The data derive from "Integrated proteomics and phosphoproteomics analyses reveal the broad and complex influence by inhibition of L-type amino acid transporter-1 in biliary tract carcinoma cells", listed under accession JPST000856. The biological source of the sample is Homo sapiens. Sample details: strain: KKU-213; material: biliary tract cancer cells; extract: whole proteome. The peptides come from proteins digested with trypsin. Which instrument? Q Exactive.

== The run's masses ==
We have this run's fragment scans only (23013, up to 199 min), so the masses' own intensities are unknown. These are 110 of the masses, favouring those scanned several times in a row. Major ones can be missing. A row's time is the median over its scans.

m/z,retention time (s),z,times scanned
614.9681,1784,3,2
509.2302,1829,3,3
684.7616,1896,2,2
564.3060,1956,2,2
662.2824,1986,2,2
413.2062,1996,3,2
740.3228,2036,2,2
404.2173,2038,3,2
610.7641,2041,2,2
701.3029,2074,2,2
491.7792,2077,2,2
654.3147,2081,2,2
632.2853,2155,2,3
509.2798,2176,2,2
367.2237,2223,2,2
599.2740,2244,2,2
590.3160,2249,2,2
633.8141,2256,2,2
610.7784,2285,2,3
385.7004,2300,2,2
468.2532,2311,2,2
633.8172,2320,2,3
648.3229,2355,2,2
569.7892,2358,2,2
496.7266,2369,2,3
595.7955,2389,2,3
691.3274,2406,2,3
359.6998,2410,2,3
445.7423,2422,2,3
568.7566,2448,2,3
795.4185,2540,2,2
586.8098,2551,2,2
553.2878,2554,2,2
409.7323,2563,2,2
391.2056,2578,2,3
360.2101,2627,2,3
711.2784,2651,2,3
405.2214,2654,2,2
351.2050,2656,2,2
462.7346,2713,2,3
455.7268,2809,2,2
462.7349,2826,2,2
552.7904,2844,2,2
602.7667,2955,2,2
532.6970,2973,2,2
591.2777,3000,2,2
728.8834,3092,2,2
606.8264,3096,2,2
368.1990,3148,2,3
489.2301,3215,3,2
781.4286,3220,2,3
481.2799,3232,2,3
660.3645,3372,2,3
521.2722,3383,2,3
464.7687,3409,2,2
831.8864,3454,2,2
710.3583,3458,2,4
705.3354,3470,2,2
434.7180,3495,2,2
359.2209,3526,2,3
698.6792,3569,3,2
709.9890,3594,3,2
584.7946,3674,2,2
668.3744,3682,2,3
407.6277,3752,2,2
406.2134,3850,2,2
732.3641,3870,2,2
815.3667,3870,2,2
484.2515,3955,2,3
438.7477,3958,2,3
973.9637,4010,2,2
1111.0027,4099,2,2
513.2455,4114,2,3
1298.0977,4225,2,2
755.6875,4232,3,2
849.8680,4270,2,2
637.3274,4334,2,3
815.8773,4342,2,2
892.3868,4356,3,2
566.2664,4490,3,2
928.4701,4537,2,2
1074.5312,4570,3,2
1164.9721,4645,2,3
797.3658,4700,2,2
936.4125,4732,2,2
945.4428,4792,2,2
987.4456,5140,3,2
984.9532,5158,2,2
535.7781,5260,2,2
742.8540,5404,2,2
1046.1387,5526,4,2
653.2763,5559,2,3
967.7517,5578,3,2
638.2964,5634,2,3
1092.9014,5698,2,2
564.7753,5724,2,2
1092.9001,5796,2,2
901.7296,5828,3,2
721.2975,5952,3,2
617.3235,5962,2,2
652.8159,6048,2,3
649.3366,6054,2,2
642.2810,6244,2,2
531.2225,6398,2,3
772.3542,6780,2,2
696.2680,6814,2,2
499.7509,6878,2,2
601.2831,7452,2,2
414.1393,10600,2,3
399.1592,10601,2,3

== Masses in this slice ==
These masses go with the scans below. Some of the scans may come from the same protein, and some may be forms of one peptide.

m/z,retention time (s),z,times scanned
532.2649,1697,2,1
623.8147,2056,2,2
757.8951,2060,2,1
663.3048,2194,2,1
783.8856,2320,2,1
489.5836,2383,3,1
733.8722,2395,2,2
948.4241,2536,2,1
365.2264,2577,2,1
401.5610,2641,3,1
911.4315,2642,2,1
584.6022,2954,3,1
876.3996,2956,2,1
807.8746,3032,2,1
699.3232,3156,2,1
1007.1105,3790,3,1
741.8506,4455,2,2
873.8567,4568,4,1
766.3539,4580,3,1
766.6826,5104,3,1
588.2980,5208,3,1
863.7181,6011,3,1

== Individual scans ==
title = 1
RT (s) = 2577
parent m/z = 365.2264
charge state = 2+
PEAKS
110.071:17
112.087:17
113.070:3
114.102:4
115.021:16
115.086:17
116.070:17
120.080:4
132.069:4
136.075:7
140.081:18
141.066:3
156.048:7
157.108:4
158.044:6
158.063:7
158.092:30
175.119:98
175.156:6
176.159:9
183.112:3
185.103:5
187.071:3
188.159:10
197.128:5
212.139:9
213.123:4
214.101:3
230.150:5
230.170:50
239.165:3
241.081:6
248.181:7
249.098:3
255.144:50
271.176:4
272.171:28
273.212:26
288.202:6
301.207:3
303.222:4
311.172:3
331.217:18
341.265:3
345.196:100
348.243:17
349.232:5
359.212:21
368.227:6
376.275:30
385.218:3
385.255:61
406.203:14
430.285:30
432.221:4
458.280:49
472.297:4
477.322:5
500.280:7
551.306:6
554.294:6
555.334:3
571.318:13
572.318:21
Peptide: none found

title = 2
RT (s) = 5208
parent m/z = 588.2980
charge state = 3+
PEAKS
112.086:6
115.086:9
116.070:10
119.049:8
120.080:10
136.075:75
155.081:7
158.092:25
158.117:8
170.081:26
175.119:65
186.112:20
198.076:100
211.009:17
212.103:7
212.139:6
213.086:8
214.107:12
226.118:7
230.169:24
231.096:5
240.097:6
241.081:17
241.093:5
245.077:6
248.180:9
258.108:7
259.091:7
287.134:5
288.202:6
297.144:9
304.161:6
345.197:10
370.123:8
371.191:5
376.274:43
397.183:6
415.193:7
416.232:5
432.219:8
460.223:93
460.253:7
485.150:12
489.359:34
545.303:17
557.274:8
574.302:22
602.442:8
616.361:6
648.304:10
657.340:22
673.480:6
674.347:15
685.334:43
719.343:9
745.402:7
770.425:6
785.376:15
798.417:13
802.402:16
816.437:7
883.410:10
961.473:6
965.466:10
Peptide: (+229.16)-DDPQLYQEIQER (99%)
From: Rho guanine nucleotide exchange factor 16 (ARHGEF16, Q5VV41)
Annotated peaks: Imm-R-NH3 = 112.086, Imm-Y = 136.075, y1-NH3 = 158.092, y1 = 175.119, internal DP = 213.086, internal PQ = 226.118, tag ion = 230.169, internal QE-H2O = 240.097, internal QE = 258.108, y2-NH3 = 287.134, y2 = 304.161, b1 = 345.197, internal QEI = 371.191, y3-NH3 = 415.193, y3 = 432.219, b2 = 460.223, y4 = 545.303, b3 = 557.274, a4 = 657.340, y5 = 674.347, b4 = 685.334, a5 = 770.425, y6-NH3 = 785.376, b5 = 798.417, y6 = 802.402, b6 = 961.473, y7 = 965.466

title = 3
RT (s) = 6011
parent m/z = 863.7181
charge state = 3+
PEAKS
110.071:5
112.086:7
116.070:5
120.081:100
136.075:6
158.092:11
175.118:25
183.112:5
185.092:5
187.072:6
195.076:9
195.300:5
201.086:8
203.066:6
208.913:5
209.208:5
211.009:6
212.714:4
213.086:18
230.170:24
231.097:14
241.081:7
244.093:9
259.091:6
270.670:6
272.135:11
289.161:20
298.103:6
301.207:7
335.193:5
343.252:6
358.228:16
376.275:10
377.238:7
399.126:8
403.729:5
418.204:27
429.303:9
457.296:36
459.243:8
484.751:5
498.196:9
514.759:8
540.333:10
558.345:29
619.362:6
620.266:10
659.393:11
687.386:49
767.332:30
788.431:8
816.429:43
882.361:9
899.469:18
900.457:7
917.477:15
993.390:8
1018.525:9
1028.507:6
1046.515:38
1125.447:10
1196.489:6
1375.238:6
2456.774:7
Peptide: (+229.16)-AGVTEETEFAEADQDFSDENR (99%)
From: Probable phospholipid-transporting ATPase IIB (ATP9B, O43861)
Annotated peaks: Imm-R-NH3 = 112.086, Imm-F = 120.081, y1-NH3 = 158.092, y1 = 175.118, internal AD = 187.072, internal AE = 201.086, internal SD = 203.066, internal TE-H2O = 213.086, tag ion = 230.170, internal TE = 231.097, internal EE-H2O = 241.081, internal DQ = 244.093, internal EE = 259.091, y2-NH3 = 272.135, y2 = 289.161, b1 = 301.207, b2 = 358.228, y3 = 418.204, a3 = 429.303, b3 = 457.296, b4-H2O = 540.333, b4 = 558.345, y5 = 620.266, a5 = 659.393, b5 = 687.386, y6 = 767.332, a6 = 788.431, b6 = 816.429, y7 = 882.361, b7-H2O = 899.469, b7 = 917.477, y8-NH3 = 993.390, a8 = 1018.525, b8-H2O = 1028.507, b8 = 1046.515, y9 = 1125.447, y10 = 1196.489

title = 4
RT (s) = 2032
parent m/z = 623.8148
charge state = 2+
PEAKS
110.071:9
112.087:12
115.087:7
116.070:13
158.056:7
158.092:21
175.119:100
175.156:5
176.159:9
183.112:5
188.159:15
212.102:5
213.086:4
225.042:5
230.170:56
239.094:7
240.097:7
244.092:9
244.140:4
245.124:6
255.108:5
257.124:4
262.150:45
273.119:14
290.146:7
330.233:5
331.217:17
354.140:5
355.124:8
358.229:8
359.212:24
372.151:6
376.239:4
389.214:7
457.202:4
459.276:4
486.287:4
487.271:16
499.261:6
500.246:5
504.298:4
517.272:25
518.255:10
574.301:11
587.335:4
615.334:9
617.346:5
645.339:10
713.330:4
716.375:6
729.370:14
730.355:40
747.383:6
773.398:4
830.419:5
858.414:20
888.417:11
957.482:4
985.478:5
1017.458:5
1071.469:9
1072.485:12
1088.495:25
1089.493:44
Peptide: (+229.16)-Q(+0.98)QQDQVDR (90%) or (+229.16)-QQ(+0.98)QDQVDR (5%)
From: Non-POU domain-containing octamer-binding protein (NONO, Q15233)
Annotated peaks (top candidate): Imm-R-NH3 = 112.087, y1-NH3 = 158.092, y1 = 175.119, tag ion = 230.170, internal QD = 244.092, internal QQ = 257.124, y2-NH3 = 273.119, y2 = 290.146, a1 = 331.217, b1 = 359.212, internal QQD = 372.151, y3 = 389.214, a2 = 459.276, b2 = 487.271, y4-H2O = 499.261, y4-NH3 = 500.246, y4 = 517.272, a3 = 587.335, b3 = 615.334, b4-NH3 = 713.330, b4 = 730.355, a5 = 830.419, b5 = 858.414, y7 = 888.417, b6 = 957.482

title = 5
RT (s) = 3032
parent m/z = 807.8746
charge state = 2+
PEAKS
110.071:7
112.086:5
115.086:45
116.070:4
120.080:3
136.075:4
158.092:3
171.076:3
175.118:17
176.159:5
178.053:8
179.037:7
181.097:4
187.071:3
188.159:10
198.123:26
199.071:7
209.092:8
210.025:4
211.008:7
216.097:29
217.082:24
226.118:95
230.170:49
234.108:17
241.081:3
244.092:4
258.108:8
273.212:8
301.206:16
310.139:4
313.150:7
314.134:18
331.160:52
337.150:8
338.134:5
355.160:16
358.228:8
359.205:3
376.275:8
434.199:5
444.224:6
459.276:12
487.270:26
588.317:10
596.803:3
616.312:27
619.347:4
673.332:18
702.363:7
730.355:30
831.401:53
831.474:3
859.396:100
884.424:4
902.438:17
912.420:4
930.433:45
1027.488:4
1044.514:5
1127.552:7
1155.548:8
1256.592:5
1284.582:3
Peptide: (+229.16)-AGEEGGEAPQEPQS (99%)
From: 14-3-3 protein sigma (SFN, P31947)
Annotated peaks: internal GE = 187.071, internal PQ-CO = 198.123, y2-H2O = 216.097, y2-NH3 = 217.082, internal PQ = 226.118, tag ion = 230.170, y2 = 234.108, internal EGG = 244.092, internal QE = 258.108, a1 = 273.212, b1 = 301.206, y3-H2O = 313.150, y3-NH3 = 314.134, y3 = 331.160, internal PQE-H2O = 337.150, internal PQE = 355.160, b2 = 358.228, a3 = 459.276, b3 = 487.270, a4 = 588.317, b4 = 616.312, b5 = 673.332, a6 = 702.363, b6 = 730.355, a7 = 831.401, b7 = 859.396, a8 = 902.438, b8-H2O = 912.420, b8 = 930.433, b9 = 1027.488, a10 = 1127.552, b10 = 1155.548, a11 = 1256.592, b11 = 1284.582

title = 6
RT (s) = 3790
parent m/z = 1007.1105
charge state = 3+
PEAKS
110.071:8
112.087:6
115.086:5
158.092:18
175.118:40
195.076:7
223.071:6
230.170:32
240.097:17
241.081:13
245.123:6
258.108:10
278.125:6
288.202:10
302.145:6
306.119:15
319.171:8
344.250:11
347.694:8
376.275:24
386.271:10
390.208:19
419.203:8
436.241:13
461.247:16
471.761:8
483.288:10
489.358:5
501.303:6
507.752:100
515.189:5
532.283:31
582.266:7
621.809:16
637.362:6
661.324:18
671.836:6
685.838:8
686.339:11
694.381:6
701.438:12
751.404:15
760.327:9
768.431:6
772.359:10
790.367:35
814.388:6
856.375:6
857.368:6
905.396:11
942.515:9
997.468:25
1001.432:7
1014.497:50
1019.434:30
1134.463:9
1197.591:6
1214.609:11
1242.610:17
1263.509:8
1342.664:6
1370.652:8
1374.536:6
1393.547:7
Peptide: (+229.16)-RGGPGGGMDVEQQEEEDNDEEAAAGSR (99%)
From: BLOC-1-related complex subunit 6 (BORCS6, Q96GS4)
Annotated peaks: Imm-R-NH3 = 112.087, y1-NH3 = 158.092, y1 = 175.118, tag ion = 230.170, internal EQ-H2O = 240.097, y2-NH3 = 245.123, internal EQ = 258.108, y3-NH3 = 302.145, y3 = 319.171, b6-NH3(2+) = 347.694, b1 = 386.271, y4 = 390.208, y5 = 461.247, b3-NH3 = 483.288, b9(2+) = 507.752, internal PGGGMD = 515.189, y6 = 532.283, b11(2+) = 621.809, b5-NH3 = 637.362, y7 = 661.324, b12(2+) = 685.838, b12(2+) isotope = 686.339, b6-NH3 = 694.381, b7-NH3 = 751.404, b7 = 768.431, y8-H2O = 772.359, y8 = 790.367, b14(2+) = 814.388, y9 = 905.396, b9-NH3 = 997.468, prec-NH3(3+) = 1001.432, b9 = 1014.497, y10 = 1019.434, y11 = 1134.463, a11 = 1214.609, b11 = 1242.610, y12 = 1263.509, a12 = 1342.664, b12 = 1370.652, y13-H2O = 1374.536

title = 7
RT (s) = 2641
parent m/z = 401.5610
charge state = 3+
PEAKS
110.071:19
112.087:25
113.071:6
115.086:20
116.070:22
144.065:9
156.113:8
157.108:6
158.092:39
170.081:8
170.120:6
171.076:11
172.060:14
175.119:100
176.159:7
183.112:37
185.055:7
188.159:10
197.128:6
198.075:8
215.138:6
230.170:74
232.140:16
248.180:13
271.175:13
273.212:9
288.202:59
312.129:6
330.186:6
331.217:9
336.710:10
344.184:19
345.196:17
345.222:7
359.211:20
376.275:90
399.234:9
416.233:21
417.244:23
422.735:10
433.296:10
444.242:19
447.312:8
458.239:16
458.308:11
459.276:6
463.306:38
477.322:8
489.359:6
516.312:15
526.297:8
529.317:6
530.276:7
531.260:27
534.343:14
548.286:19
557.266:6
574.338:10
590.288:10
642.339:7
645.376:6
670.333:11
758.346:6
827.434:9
Peptide: (+229.16)-EGDRVEIR (99%)
From: Cell surface glycoprotein MUC18 (MCAM, P43121)
Annotated peaks: Imm-R-NH3 = 112.087, y1-H2O = 157.108, y1-NH3 = 158.092, y1 = 175.119, tag ion = 230.170, y2-NH3 = 271.175, y2 = 288.202, a1 = 331.217, y5(2+) = 336.710, b4(2+) = 344.184, b1 = 359.211, y3-H2O = 399.234, b2 = 416.233, y3 = 417.244, y7(2+) = 422.735, b6(2+) = 458.239, y4 = 516.312, b3 = 531.260, b4-NH3 = 670.333, y7-NH3 = 827.434

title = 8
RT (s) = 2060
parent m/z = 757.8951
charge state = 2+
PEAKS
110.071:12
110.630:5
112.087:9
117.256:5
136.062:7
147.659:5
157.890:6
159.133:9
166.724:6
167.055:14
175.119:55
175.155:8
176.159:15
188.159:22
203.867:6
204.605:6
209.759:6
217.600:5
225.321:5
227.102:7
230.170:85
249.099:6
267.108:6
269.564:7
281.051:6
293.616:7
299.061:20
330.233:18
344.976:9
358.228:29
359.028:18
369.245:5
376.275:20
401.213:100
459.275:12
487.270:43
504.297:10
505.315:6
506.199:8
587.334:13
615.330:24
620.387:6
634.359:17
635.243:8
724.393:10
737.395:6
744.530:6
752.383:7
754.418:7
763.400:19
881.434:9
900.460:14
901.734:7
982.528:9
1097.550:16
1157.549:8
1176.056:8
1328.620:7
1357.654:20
Peptide: (+229.16)-QEQHEEEK(+229.16) (99%)
From: Protein PRRC2C (PRRC2C, Q9Y520)
Annotated peaks: Imm-H = 110.071, tag ion = 230.170, a1 = 330.233, b1 = 358.228, y1 = 376.275, a2 = 459.275, b2 = 487.270, y2 = 505.315, a3 = 587.334, b3 = 615.330, y3 = 634.359, a4 = 724.393, b4 = 752.383, y4 = 763.400, b5 = 881.434, y5 = 900.460, y7 = 1157.549

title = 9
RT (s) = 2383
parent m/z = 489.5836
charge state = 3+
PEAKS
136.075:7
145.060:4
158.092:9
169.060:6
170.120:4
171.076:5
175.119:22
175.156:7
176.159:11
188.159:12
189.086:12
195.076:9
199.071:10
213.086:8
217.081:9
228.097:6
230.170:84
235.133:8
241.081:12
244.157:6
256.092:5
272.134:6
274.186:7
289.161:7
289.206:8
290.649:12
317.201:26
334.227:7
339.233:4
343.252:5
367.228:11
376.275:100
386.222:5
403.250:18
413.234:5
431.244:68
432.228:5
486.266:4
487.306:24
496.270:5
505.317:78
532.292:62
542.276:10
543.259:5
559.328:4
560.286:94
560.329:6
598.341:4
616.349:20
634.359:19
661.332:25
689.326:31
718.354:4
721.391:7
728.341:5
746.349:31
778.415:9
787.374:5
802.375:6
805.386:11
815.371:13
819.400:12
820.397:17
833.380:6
Peptide: (+229.16)-SNEEGSEEK(+229.16) (99%)
From: 14-3-3 protein sigma (SFN, P31947)
Annotated peaks: internal GS = 145.060, internal SE-CO = 189.086, internal SE-H2O = 199.071, internal SE = 217.081, tag ion = 230.170, y2-H2O(2+) = 244.157, a1 = 289.206, b1 = 317.201, y1 = 376.275, a2 = 403.250, b2-H2O = 413.234, b2 = 431.244, y2-H2O = 487.306, y2 = 505.317, a3 = 532.292, b3-H2O = 542.276, b3-NH3 = 543.259, b3 = 560.286, y3-H2O = 616.349, y3 = 634.359, a4 = 661.332, b4 = 689.326, a5 = 718.354, y4 = 721.391, b5-H2O = 728.341, b5 = 746.349, y5 = 778.415, a6 = 805.386, b6-H2O = 815.371, b6 = 833.380

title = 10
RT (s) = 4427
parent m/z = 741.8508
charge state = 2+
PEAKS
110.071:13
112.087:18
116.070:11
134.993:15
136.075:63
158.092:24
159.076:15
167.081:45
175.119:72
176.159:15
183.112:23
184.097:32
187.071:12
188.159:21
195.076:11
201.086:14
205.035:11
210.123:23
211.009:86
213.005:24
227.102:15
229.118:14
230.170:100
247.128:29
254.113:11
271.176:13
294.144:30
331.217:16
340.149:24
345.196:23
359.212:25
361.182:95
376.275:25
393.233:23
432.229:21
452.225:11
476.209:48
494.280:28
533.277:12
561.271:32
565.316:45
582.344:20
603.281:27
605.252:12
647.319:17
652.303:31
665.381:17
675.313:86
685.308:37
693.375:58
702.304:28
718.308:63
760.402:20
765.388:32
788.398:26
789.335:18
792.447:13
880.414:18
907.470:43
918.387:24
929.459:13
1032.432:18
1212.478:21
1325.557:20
Peptide: (+229.16)-EEDDAENYRL (99%)
From: Dimethyladenosine transferase 1, mitochondrial (TFB1M, Q8WVM0)
Annotated peaks: Imm-R-NH3 = 112.087, Imm-Y = 136.075, tag ion = 230.170, y2-NH3 = 271.176, a1 = 331.217, b1 = 359.212, b3 = 603.281, b4 = 718.308, y6 = 765.388, y7 = 880.414, b6 = 918.387, b7 = 1032.432

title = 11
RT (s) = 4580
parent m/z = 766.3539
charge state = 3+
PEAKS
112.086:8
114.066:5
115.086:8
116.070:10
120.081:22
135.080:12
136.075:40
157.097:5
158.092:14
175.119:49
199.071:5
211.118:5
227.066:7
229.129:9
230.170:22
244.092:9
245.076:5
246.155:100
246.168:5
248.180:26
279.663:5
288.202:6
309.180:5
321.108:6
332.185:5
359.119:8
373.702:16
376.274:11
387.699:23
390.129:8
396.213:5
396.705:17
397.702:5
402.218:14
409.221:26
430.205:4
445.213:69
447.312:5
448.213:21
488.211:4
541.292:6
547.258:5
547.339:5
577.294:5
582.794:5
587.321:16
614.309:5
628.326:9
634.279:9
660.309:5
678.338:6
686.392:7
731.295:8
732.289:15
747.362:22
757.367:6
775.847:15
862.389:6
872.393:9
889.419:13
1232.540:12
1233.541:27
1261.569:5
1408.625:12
Peptide: (+229.16)-GDRSEDFGVNEDLADSDAR (99%)
From: Annexin A1 (ANXA1, P04083)
Annotated peaks: Imm-R-NH3 = 112.086, Imm-F = 120.081, internal GV = 157.097, y1-NH3 = 158.092, y1 = 175.119, internal ED-H2O = 227.066, y2-NH3 = 229.129, tag ion = 230.170, internal NE = 244.092, internal ED = 245.076, y2 = 246.155, b3(2+) = 279.663, internal NED = 359.119, b5(2+) = 387.699, b2 = 402.218, y4-H2O = 430.205, b6(2+) = 445.213, y4 = 448.213, internal DRSE = 488.211, b3-NH3 = 541.292, b8(2+) = 547.258, b4-NH3 = 628.326, y6 = 634.279, y7 = 747.362, b5-NH3 = 757.367, b12(2+) = 775.847, y8 = 862.389, b6-NH3 = 872.393, b6 = 889.419, y12 = 1261.569, y13 = 1408.625

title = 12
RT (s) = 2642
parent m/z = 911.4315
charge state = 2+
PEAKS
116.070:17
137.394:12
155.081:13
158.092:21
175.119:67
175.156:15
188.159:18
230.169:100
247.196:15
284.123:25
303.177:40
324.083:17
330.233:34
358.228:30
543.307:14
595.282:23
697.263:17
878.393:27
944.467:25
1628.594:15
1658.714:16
Peptide: (+229.16)-QGQGQSEPGEYEQR (90%)
From: Cell surface glycoprotein MUC18 (MCAM, P43121)
Annotated peaks: internal PG = 155.081, y1-NH3 = 158.092, y1 = 175.119, tag ion = 230.169, internal EPG = 284.123, y2 = 303.177, a1 = 330.233, b1 = 358.228, b3 = 543.307, y4 = 595.282, y7 = 878.393, b7 = 944.467

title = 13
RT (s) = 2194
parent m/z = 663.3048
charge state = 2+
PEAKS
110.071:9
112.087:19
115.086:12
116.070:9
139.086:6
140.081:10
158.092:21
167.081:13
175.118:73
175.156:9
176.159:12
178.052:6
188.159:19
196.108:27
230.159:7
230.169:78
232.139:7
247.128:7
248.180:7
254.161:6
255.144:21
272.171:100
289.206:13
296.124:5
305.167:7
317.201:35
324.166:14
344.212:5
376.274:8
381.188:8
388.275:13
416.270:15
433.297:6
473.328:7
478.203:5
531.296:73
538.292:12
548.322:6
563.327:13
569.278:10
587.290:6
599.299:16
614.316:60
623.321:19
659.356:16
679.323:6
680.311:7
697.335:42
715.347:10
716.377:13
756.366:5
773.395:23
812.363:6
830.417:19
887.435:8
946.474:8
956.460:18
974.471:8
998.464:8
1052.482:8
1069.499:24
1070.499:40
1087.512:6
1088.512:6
Peptide: (+229.16)-SVDQGGGGS(+79.97)PR (99%)
From: Ubiquitin carboxyl-terminal hydrolase 24 (USP24, Q9UPU5)
Annotated peaks: Imm-R-NH3 = 112.087, y1-NH3 = 158.092, y1 = 175.118, tag ion = 230.169, y2-H2O = 254.161, y2-NH3 = 255.144, y2 = 272.171, a1 = 289.206, b1 = 317.201, a2 = 388.275, b2 = 416.270, b3 = 531.296, y7-H3PO4 = 569.278, prec-H3PO4(2+) = 614.316, b4 = 659.356, y8-H3PO4 = 697.335, b5 = 716.377, b6-NH3 = 756.366, b6 = 773.395, y9-H3PO4 = 812.363, b7 = 830.417, b8 = 887.435, b9-H3PO4 = 956.460

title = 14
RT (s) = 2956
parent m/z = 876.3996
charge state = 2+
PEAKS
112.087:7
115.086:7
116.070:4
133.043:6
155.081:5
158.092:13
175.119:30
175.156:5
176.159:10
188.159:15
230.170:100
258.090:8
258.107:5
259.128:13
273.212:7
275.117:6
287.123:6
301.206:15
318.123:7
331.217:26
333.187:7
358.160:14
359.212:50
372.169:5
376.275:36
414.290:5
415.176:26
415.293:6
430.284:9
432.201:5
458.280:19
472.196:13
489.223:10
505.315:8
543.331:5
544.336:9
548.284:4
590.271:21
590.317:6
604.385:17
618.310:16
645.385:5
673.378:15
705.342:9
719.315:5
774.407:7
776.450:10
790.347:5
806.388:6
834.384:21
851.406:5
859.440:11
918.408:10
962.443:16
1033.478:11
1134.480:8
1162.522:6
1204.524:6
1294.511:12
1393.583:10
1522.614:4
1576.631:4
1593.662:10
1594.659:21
Peptide: (+229.16)-EVC(+57.02)SEQAETGPC(+57.02)R (99%)
From: Amyloid-beta precursor protein (APP, P05067)
Annotated peaks: Imm-R-NH3 = 112.087, Imm-C(cam) = 133.043, internal GP = 155.081, y1-NH3 = 158.092, y1 = 175.119, tag ion = 230.170, internal PC(+57.02) = 258.090, internal EQ = 258.107, y2-NH3 = 318.123, a1 = 331.217, b1 = 359.212, y3-NH3 = 415.176, a2 = 430.284, y3 = 432.201, b2 = 458.280, y4-NH3 = 472.196, y4 = 489.223, y5 = 590.271, a3 = 590.317, b3 = 618.310, b4 = 705.342, y6 = 719.315, y7 = 790.347, a5 = 806.388, b5 = 834.384, y8 = 918.408, b6 = 962.443, b7 = 1033.478, y10 = 1134.480, b8 = 1162.522, y11 = 1294.511, y12 = 1393.583

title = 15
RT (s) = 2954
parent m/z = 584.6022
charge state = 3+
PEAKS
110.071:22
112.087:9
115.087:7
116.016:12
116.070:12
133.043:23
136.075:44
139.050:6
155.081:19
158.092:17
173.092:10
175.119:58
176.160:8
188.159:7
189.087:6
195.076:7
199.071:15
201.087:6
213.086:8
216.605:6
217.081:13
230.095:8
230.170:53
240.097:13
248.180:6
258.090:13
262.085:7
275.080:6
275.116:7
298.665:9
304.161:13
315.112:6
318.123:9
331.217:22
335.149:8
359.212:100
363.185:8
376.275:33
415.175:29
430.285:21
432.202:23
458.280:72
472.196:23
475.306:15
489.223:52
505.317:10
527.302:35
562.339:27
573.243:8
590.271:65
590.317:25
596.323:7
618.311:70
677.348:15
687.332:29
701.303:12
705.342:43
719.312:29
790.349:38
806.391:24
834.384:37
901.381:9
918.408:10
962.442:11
The same neutral mass as scan 14, in a different charge state and at about the same time. The peaks in common include scan 14's b6, y1, y3, y4, y5, y6, y7 and y8.
Peptide: (+229.16)-EVC(+57.02)SEQAETGPC(+57.02)R (99%)
From: Amyloid-beta precursor protein (APP, P05067)
Annotated peaks: Imm-R-NH3 = 112.087, Imm-C(cam) = 133.043, internal GP = 155.081, y1-NH3 = 158.092, internal AE-CO = 173.092, y1 = 175.119, internal SE-CO = 189.087, internal SE-H2O = 199.071, internal AE = 201.087, y3(2+) = 216.605, internal SE = 217.081, internal PC(+57.02)-CO = 230.095, tag ion = 230.170, internal PC(+57.02) = 258.090, internal GPC(+57.02) = 315.112, y2-NH3 = 318.123, a1 = 331.217, y2 = 335.149, b1 = 359.212, y3-NH3 = 415.175, a2 = 430.285, y3 = 432.202, b2 = 458.280, y4-NH3 = 472.196, y4 = 489.223, y5-NH3 = 573.243, y5 = 590.271, a3 = 590.317, b3 = 618.311, a4 = 677.348, b4-H2O = 687.332, y6-H2O = 701.303, b4 = 705.342, y6 = 719.312, y7 = 790.349, a5 = 806.391, b5 = 834.384, y8-NH3 = 901.381, y8 = 918.408, b6 = 962.442

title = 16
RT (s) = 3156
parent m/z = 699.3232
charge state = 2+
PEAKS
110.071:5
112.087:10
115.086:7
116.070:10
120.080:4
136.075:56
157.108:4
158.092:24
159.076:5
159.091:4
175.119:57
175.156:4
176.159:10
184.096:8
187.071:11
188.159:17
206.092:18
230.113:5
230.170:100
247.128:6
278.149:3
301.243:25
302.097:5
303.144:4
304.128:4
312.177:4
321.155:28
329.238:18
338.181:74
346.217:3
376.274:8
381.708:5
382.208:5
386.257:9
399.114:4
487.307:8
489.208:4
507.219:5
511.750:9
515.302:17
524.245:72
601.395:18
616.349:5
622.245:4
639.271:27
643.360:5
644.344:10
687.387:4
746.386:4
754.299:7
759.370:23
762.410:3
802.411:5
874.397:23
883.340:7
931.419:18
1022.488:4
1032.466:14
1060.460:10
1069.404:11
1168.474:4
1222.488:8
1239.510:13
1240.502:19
Peptide: (+229.16)-VGEEDDGEYR (99%)
From: Isoform 2 of Neural cell adhesion molecule L1 (L1CAM, P32004-2) (or a close relative)
Annotated peaks: Imm-R-NH3 = 112.087, Imm-Y = 136.075, y1-H2O = 157.108, y1-NH3 = 158.092, internal GE-CO = 159.076, y1 = 175.119, internal GE = 187.071, tag ion = 230.170, a1 = 301.243, internal DGE = 302.097, y2-NH3 = 321.155, b1 = 329.238, y2 = 338.181, b2 = 386.257, a3 = 487.307, y4-NH3 = 507.219, b3 = 515.302, y4 = 524.245, a4 = 616.349, y5-NH3 = 622.245, y5 = 639.271, b4 = 644.344, y6 = 754.299, b5 = 759.370, b6 = 874.397, y7 = 883.340, b7 = 931.419, a8 = 1032.466, b8 = 1060.460, y9 = 1069.404

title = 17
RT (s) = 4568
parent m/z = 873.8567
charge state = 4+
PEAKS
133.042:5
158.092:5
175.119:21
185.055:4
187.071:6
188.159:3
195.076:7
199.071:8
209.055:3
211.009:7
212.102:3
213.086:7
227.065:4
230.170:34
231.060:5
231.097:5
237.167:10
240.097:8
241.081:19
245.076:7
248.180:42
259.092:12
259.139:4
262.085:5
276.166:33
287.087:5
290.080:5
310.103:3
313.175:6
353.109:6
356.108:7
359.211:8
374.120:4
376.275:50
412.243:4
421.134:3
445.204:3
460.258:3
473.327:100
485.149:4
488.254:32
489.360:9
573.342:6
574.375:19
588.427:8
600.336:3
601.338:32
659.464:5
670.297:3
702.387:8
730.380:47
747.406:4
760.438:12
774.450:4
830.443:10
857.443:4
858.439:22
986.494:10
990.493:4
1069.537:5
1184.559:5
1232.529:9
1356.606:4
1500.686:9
Peptide: (+229.16)-EELEQQT(+79.97)DGDC(+57.02)EEDEEEENDGETPK(+229.16) (99%)
From: Translocation protein SEC62 (SEC62, Q99442)
Annotated peaks: Imm-C(cam) = 133.042, internal GE = 187.071, internal ET-H2O = 213.086, internal ED-H2O = 227.065, tag ion = 230.170, internal ET = 231.097, y2(2+) = 237.167, internal EE-H2O = 241.081, internal ED = 245.076, internal EE = 259.092, internal C(+57.02)E-CO = 262.085, internal C(+57.02)E = 290.080, internal EED-H2O = 356.108, b1 = 359.211, internal EED = 374.120, y1 = 376.275, a2 = 460.258, y2 = 473.327, b2 = 488.254, a3 = 573.342, y3 = 574.375, b3 = 601.338, a4 = 702.387, b4 = 730.380, y5 = 760.438, a5 = 830.443, b5 = 858.439, b6 = 986.494, b7-H3PO4 = 1069.537, b8-H3PO4 = 1184.559, b10-H3PO4 = 1356.606

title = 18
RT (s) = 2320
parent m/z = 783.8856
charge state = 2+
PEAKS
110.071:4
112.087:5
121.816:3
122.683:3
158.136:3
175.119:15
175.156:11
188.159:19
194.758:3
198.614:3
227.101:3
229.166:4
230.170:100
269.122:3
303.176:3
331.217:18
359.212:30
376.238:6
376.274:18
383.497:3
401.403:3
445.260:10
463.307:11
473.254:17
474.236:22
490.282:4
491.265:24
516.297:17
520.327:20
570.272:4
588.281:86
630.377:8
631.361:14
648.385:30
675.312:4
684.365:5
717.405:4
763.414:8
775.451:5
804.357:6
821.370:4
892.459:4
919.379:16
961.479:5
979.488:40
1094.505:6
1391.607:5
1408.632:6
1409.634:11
Peptide: (+229.16)-ENN(+0.98)SEDQGSK(+229.16) (99%)
From: Protein PRRC2C (PRRC2C, Q9Y520)
Annotated peaks: tag ion = 230.170, a1 = 331.217, b1 = 359.212, y1 = 376.274, a2 = 445.260, y2 = 463.307, b2 = 473.254, y3 = 520.327, b3-H2O = 570.272, b3 = 588.281, y4-H2O = 630.377, y4-NH3 = 631.361, y4 = 648.385, b4 = 675.312, y5 = 763.414, b5 = 804.357, y6 = 892.459, b6 = 919.379, y7-H2O = 961.479, y7 = 979.488, y8 = 1094.505

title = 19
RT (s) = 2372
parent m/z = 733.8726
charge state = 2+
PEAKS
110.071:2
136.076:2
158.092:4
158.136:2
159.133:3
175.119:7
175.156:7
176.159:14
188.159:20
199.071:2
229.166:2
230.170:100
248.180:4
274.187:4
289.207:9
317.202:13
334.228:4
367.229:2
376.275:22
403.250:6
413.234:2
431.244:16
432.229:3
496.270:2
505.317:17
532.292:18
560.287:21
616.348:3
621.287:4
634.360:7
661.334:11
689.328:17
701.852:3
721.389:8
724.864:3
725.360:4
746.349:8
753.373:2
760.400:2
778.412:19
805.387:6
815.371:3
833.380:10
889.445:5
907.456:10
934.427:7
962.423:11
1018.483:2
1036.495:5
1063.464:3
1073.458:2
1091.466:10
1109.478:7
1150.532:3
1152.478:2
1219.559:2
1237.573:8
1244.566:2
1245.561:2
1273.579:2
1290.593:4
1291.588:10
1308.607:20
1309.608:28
The same neutral mass as scan 9, in a different charge state and at about the same time. Recurring here: scan 9's b4, b5, b6, y1, y2, y3, y4 and y5.
Peptide: (+229.16)-SNEEGSEEK(+229.16) (99%)
From: 14-3-3 protein sigma (SFN, P31947)
Annotated peaks: tag ion = 230.170, a1 = 289.207, b1 = 317.202, y1 = 376.275, a2 = 403.250, b2-H2O = 413.234, b2 = 431.244, y2 = 505.317, a3 = 532.292, b3 = 560.287, y3-H2O = 616.348, y3 = 634.360, a4 = 661.334, b4 = 689.328, y4 = 721.389, prec-H2O(2+) = 724.864, prec-NH3(2+) = 725.360, b5 = 746.349, y5-H2O = 760.400, y5 = 778.412, a6 = 805.387, b6-H2O = 815.371, b6 = 833.380, y6-H2O = 889.445, y6 = 907.456, a7 = 934.427, b7 = 962.423, y7-H2O = 1018.483, y7 = 1036.495, a8 = 1063.464, b8-H2O = 1073.458, b8 = 1091.466, y8 = 1150.532

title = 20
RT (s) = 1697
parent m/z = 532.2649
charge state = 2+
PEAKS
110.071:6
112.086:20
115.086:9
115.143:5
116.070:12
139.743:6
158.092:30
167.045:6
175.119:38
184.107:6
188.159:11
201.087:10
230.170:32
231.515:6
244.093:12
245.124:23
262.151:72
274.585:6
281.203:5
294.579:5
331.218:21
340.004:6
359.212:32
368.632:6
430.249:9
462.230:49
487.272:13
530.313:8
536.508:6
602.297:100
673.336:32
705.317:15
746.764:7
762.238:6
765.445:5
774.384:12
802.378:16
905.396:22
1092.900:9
Peptide: (+229.16)-EAGDAESR (99%)
From: 14-3-3 protein sigma (SFN, P31947)
Annotated peaks: Imm-R-NH3 = 112.086, y1-NH3 = 158.092, y1 = 175.119, internal AE = 201.087, tag ion = 230.170, internal AGD = 244.093, y2-NH3 = 245.124, y2 = 262.151, a1 = 331.218, b1 = 359.212, b2 = 430.249, y4 = 462.230, b3 = 487.272, b4 = 602.297, b5 = 673.336, y7 = 705.317, a6 = 774.384, b6 = 802.378

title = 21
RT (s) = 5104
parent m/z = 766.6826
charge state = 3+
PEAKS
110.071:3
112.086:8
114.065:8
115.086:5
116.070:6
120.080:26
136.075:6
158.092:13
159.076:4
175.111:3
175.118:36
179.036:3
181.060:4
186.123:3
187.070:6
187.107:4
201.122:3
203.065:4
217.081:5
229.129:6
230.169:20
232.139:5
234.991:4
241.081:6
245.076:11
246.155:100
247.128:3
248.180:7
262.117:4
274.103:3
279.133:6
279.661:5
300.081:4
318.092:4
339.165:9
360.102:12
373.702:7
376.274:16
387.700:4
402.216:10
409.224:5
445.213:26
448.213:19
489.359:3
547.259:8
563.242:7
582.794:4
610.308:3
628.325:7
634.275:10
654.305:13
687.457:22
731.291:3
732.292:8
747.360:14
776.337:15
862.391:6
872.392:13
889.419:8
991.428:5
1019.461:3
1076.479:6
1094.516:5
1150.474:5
Relative to scan 11, this peptide measures about 0.99 Da heavier. Recurring here: that scan's b6(2+), b8(2+), y1, y2, y4, y6, y7 and y8. Moved by the same mass, divided by the ion's charge: scan 11's b12(2+) to 776.337.
Peptide: (+229.16)-GDRSEDFGVN(+0.98)EDLADSDAR (98%)
From: Annexin A1 (ANXA1, P04083)
Annotated peaks: Imm-R-NH3 = 112.086, Imm-F = 120.080, y1-NH3 = 158.092, internal AD-CO = 159.076, y1 = 175.118, internal AD = 187.070, internal DS = 203.065, internal SE = 217.081, y2-NH3 = 229.129, tag ion = 230.169, internal ED = 245.076, y2 = 246.155, internal ADS = 274.103, b3(2+) = 279.661, internal DSD-H2O = 300.081, internal DSD = 318.092, internal N(+0.98)ED = 360.102, b5(2+) = 387.700, b2 = 402.216, b6(2+) = 445.213, y4 = 448.213, b8(2+) = 547.259, y5 = 563.242, b4-NH3 = 628.325, y6 = 634.275, b10(2+) = 654.305, y7 = 747.360, b12(2+) = 776.337, y8 = 862.391, b6-NH3 = 872.392, b6 = 889.419, y9 = 991.428, b7-NH3 = 1019.461, b8-NH3 = 1076.479

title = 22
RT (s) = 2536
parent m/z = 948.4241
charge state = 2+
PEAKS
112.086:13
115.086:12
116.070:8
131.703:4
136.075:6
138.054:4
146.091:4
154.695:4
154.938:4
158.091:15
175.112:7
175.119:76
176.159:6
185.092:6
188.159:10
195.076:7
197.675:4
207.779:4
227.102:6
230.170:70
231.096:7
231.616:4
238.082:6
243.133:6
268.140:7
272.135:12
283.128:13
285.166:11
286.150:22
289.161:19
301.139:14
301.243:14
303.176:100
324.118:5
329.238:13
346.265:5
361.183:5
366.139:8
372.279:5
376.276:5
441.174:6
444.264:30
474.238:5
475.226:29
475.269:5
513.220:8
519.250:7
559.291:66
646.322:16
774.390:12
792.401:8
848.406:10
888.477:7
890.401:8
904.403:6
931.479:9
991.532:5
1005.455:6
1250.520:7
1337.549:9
Peptide: (+229.16)-VDDSPSTSGGSSDGDQR (90%)
From: Ubiquitin-conjugating enzyme E2 E2 (UBE2E2, Q96LR5)
Annotated peaks: Imm-R-NH3 = 112.086, y1-NH3 = 158.091, y1 = 175.119, internal SP = 185.092, tag ion = 230.170, y2-H2O = 285.166, y2-NH3 = 286.150, a1 = 301.243, y2 = 303.176, b1 = 329.238, b2 = 444.264, y4 = 475.226, b3 = 559.291, b4 = 646.322, y13 = 1250.520, y14 = 1337.549

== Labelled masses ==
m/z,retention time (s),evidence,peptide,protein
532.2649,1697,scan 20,(+229.16)-EAGDAESR,SFN
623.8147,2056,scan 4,(+229.16)-Q(+0.98)QQDQVDR (site uncertain),NONO
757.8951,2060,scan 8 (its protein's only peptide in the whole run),(+229.16)-QEQHEEEK(+229.16),PRRC2C (rests on one peptide)
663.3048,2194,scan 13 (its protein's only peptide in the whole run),(+229.16)-SVDQGGGGS(+79.97)PR,USP24 (rests on one peptide)
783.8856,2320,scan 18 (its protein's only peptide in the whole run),(+229.16)-ENN(+0.98)SEDQGSK(+229.16),PRRC2C (rests on one peptide)
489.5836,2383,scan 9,(+229.16)-SNEEGSEEK(+229.16),SFN
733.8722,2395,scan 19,(+229.16)-SNEEGSEEK(+229.16),SFN
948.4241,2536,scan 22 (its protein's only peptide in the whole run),(+229.16)-VDDSPSTSGGSSDGDQR,UBE2E2 (rests on one peptide)
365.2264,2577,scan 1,unknown,-
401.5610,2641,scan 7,(+229.16)-EGDRVEIR,MCAM
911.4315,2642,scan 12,(+229.16)-QGQGQSEPGEYEQR,MCAM
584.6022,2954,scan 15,(+229.16)-EVC(+57.02)SEQAETGPC(+57.02)R,APP
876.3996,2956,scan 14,(+229.16)-EVC(+57.02)SEQAETGPC(+57.02)R,APP
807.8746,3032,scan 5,(+229.16)-AGEEGGEAPQEPQS,SFN
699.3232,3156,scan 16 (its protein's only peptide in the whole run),(+229.16)-VGEEDDGEYR,L1CAM (or a close relative) (rests on one peptide)
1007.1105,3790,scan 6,(+229.16)-RGGPGGGMDVEQQEEEDNDEEAAAGSR,BORCS6
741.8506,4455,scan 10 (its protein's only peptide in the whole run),(+229.16)-EEDDAENYRL,TFB1M (rests on one peptide)
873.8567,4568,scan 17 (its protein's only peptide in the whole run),(+229.16)-EELEQQT(+79.97)DGDC(+57.02)EEDEEEENDGETPK(+229.16),SEC62 (rests on one peptide)
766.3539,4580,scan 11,(+229.16)-GDRSEDFGVNEDLADSDAR,ANXA1
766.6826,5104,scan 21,(+229.16)-GDRSEDFGVN(+0.98)EDLADSDAR,ANXA1
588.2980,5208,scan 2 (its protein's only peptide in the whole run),(+229.16)-DDPQLYQEIQER,ARHGEF16 (rests on one peptide)
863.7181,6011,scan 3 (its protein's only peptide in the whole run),(+229.16)-AGVTEETEFAEADQDFSDENR,ATP9B (rests on one peptide)

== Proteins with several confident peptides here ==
- Scans 5, 9, 19 and 20: 3 peptides of 14-3-3 protein sigma (SFN, P31947). These scans cover residues 69-77, 110-117 and 235-248 of its 248 residues.
- Scans 7 and 12: 2 peptides of Cell surface glycoprotein MUC18 (MCAM, P43121). These scans cover residues 78-91 and 264-271 of its 646 residues.
- Scans 8 and 18: 2 peptides of Protein PRRC2C (PRRC2C, Q9Y520). These scans cover residues 88-95 and 347-356 of its 2896 residues.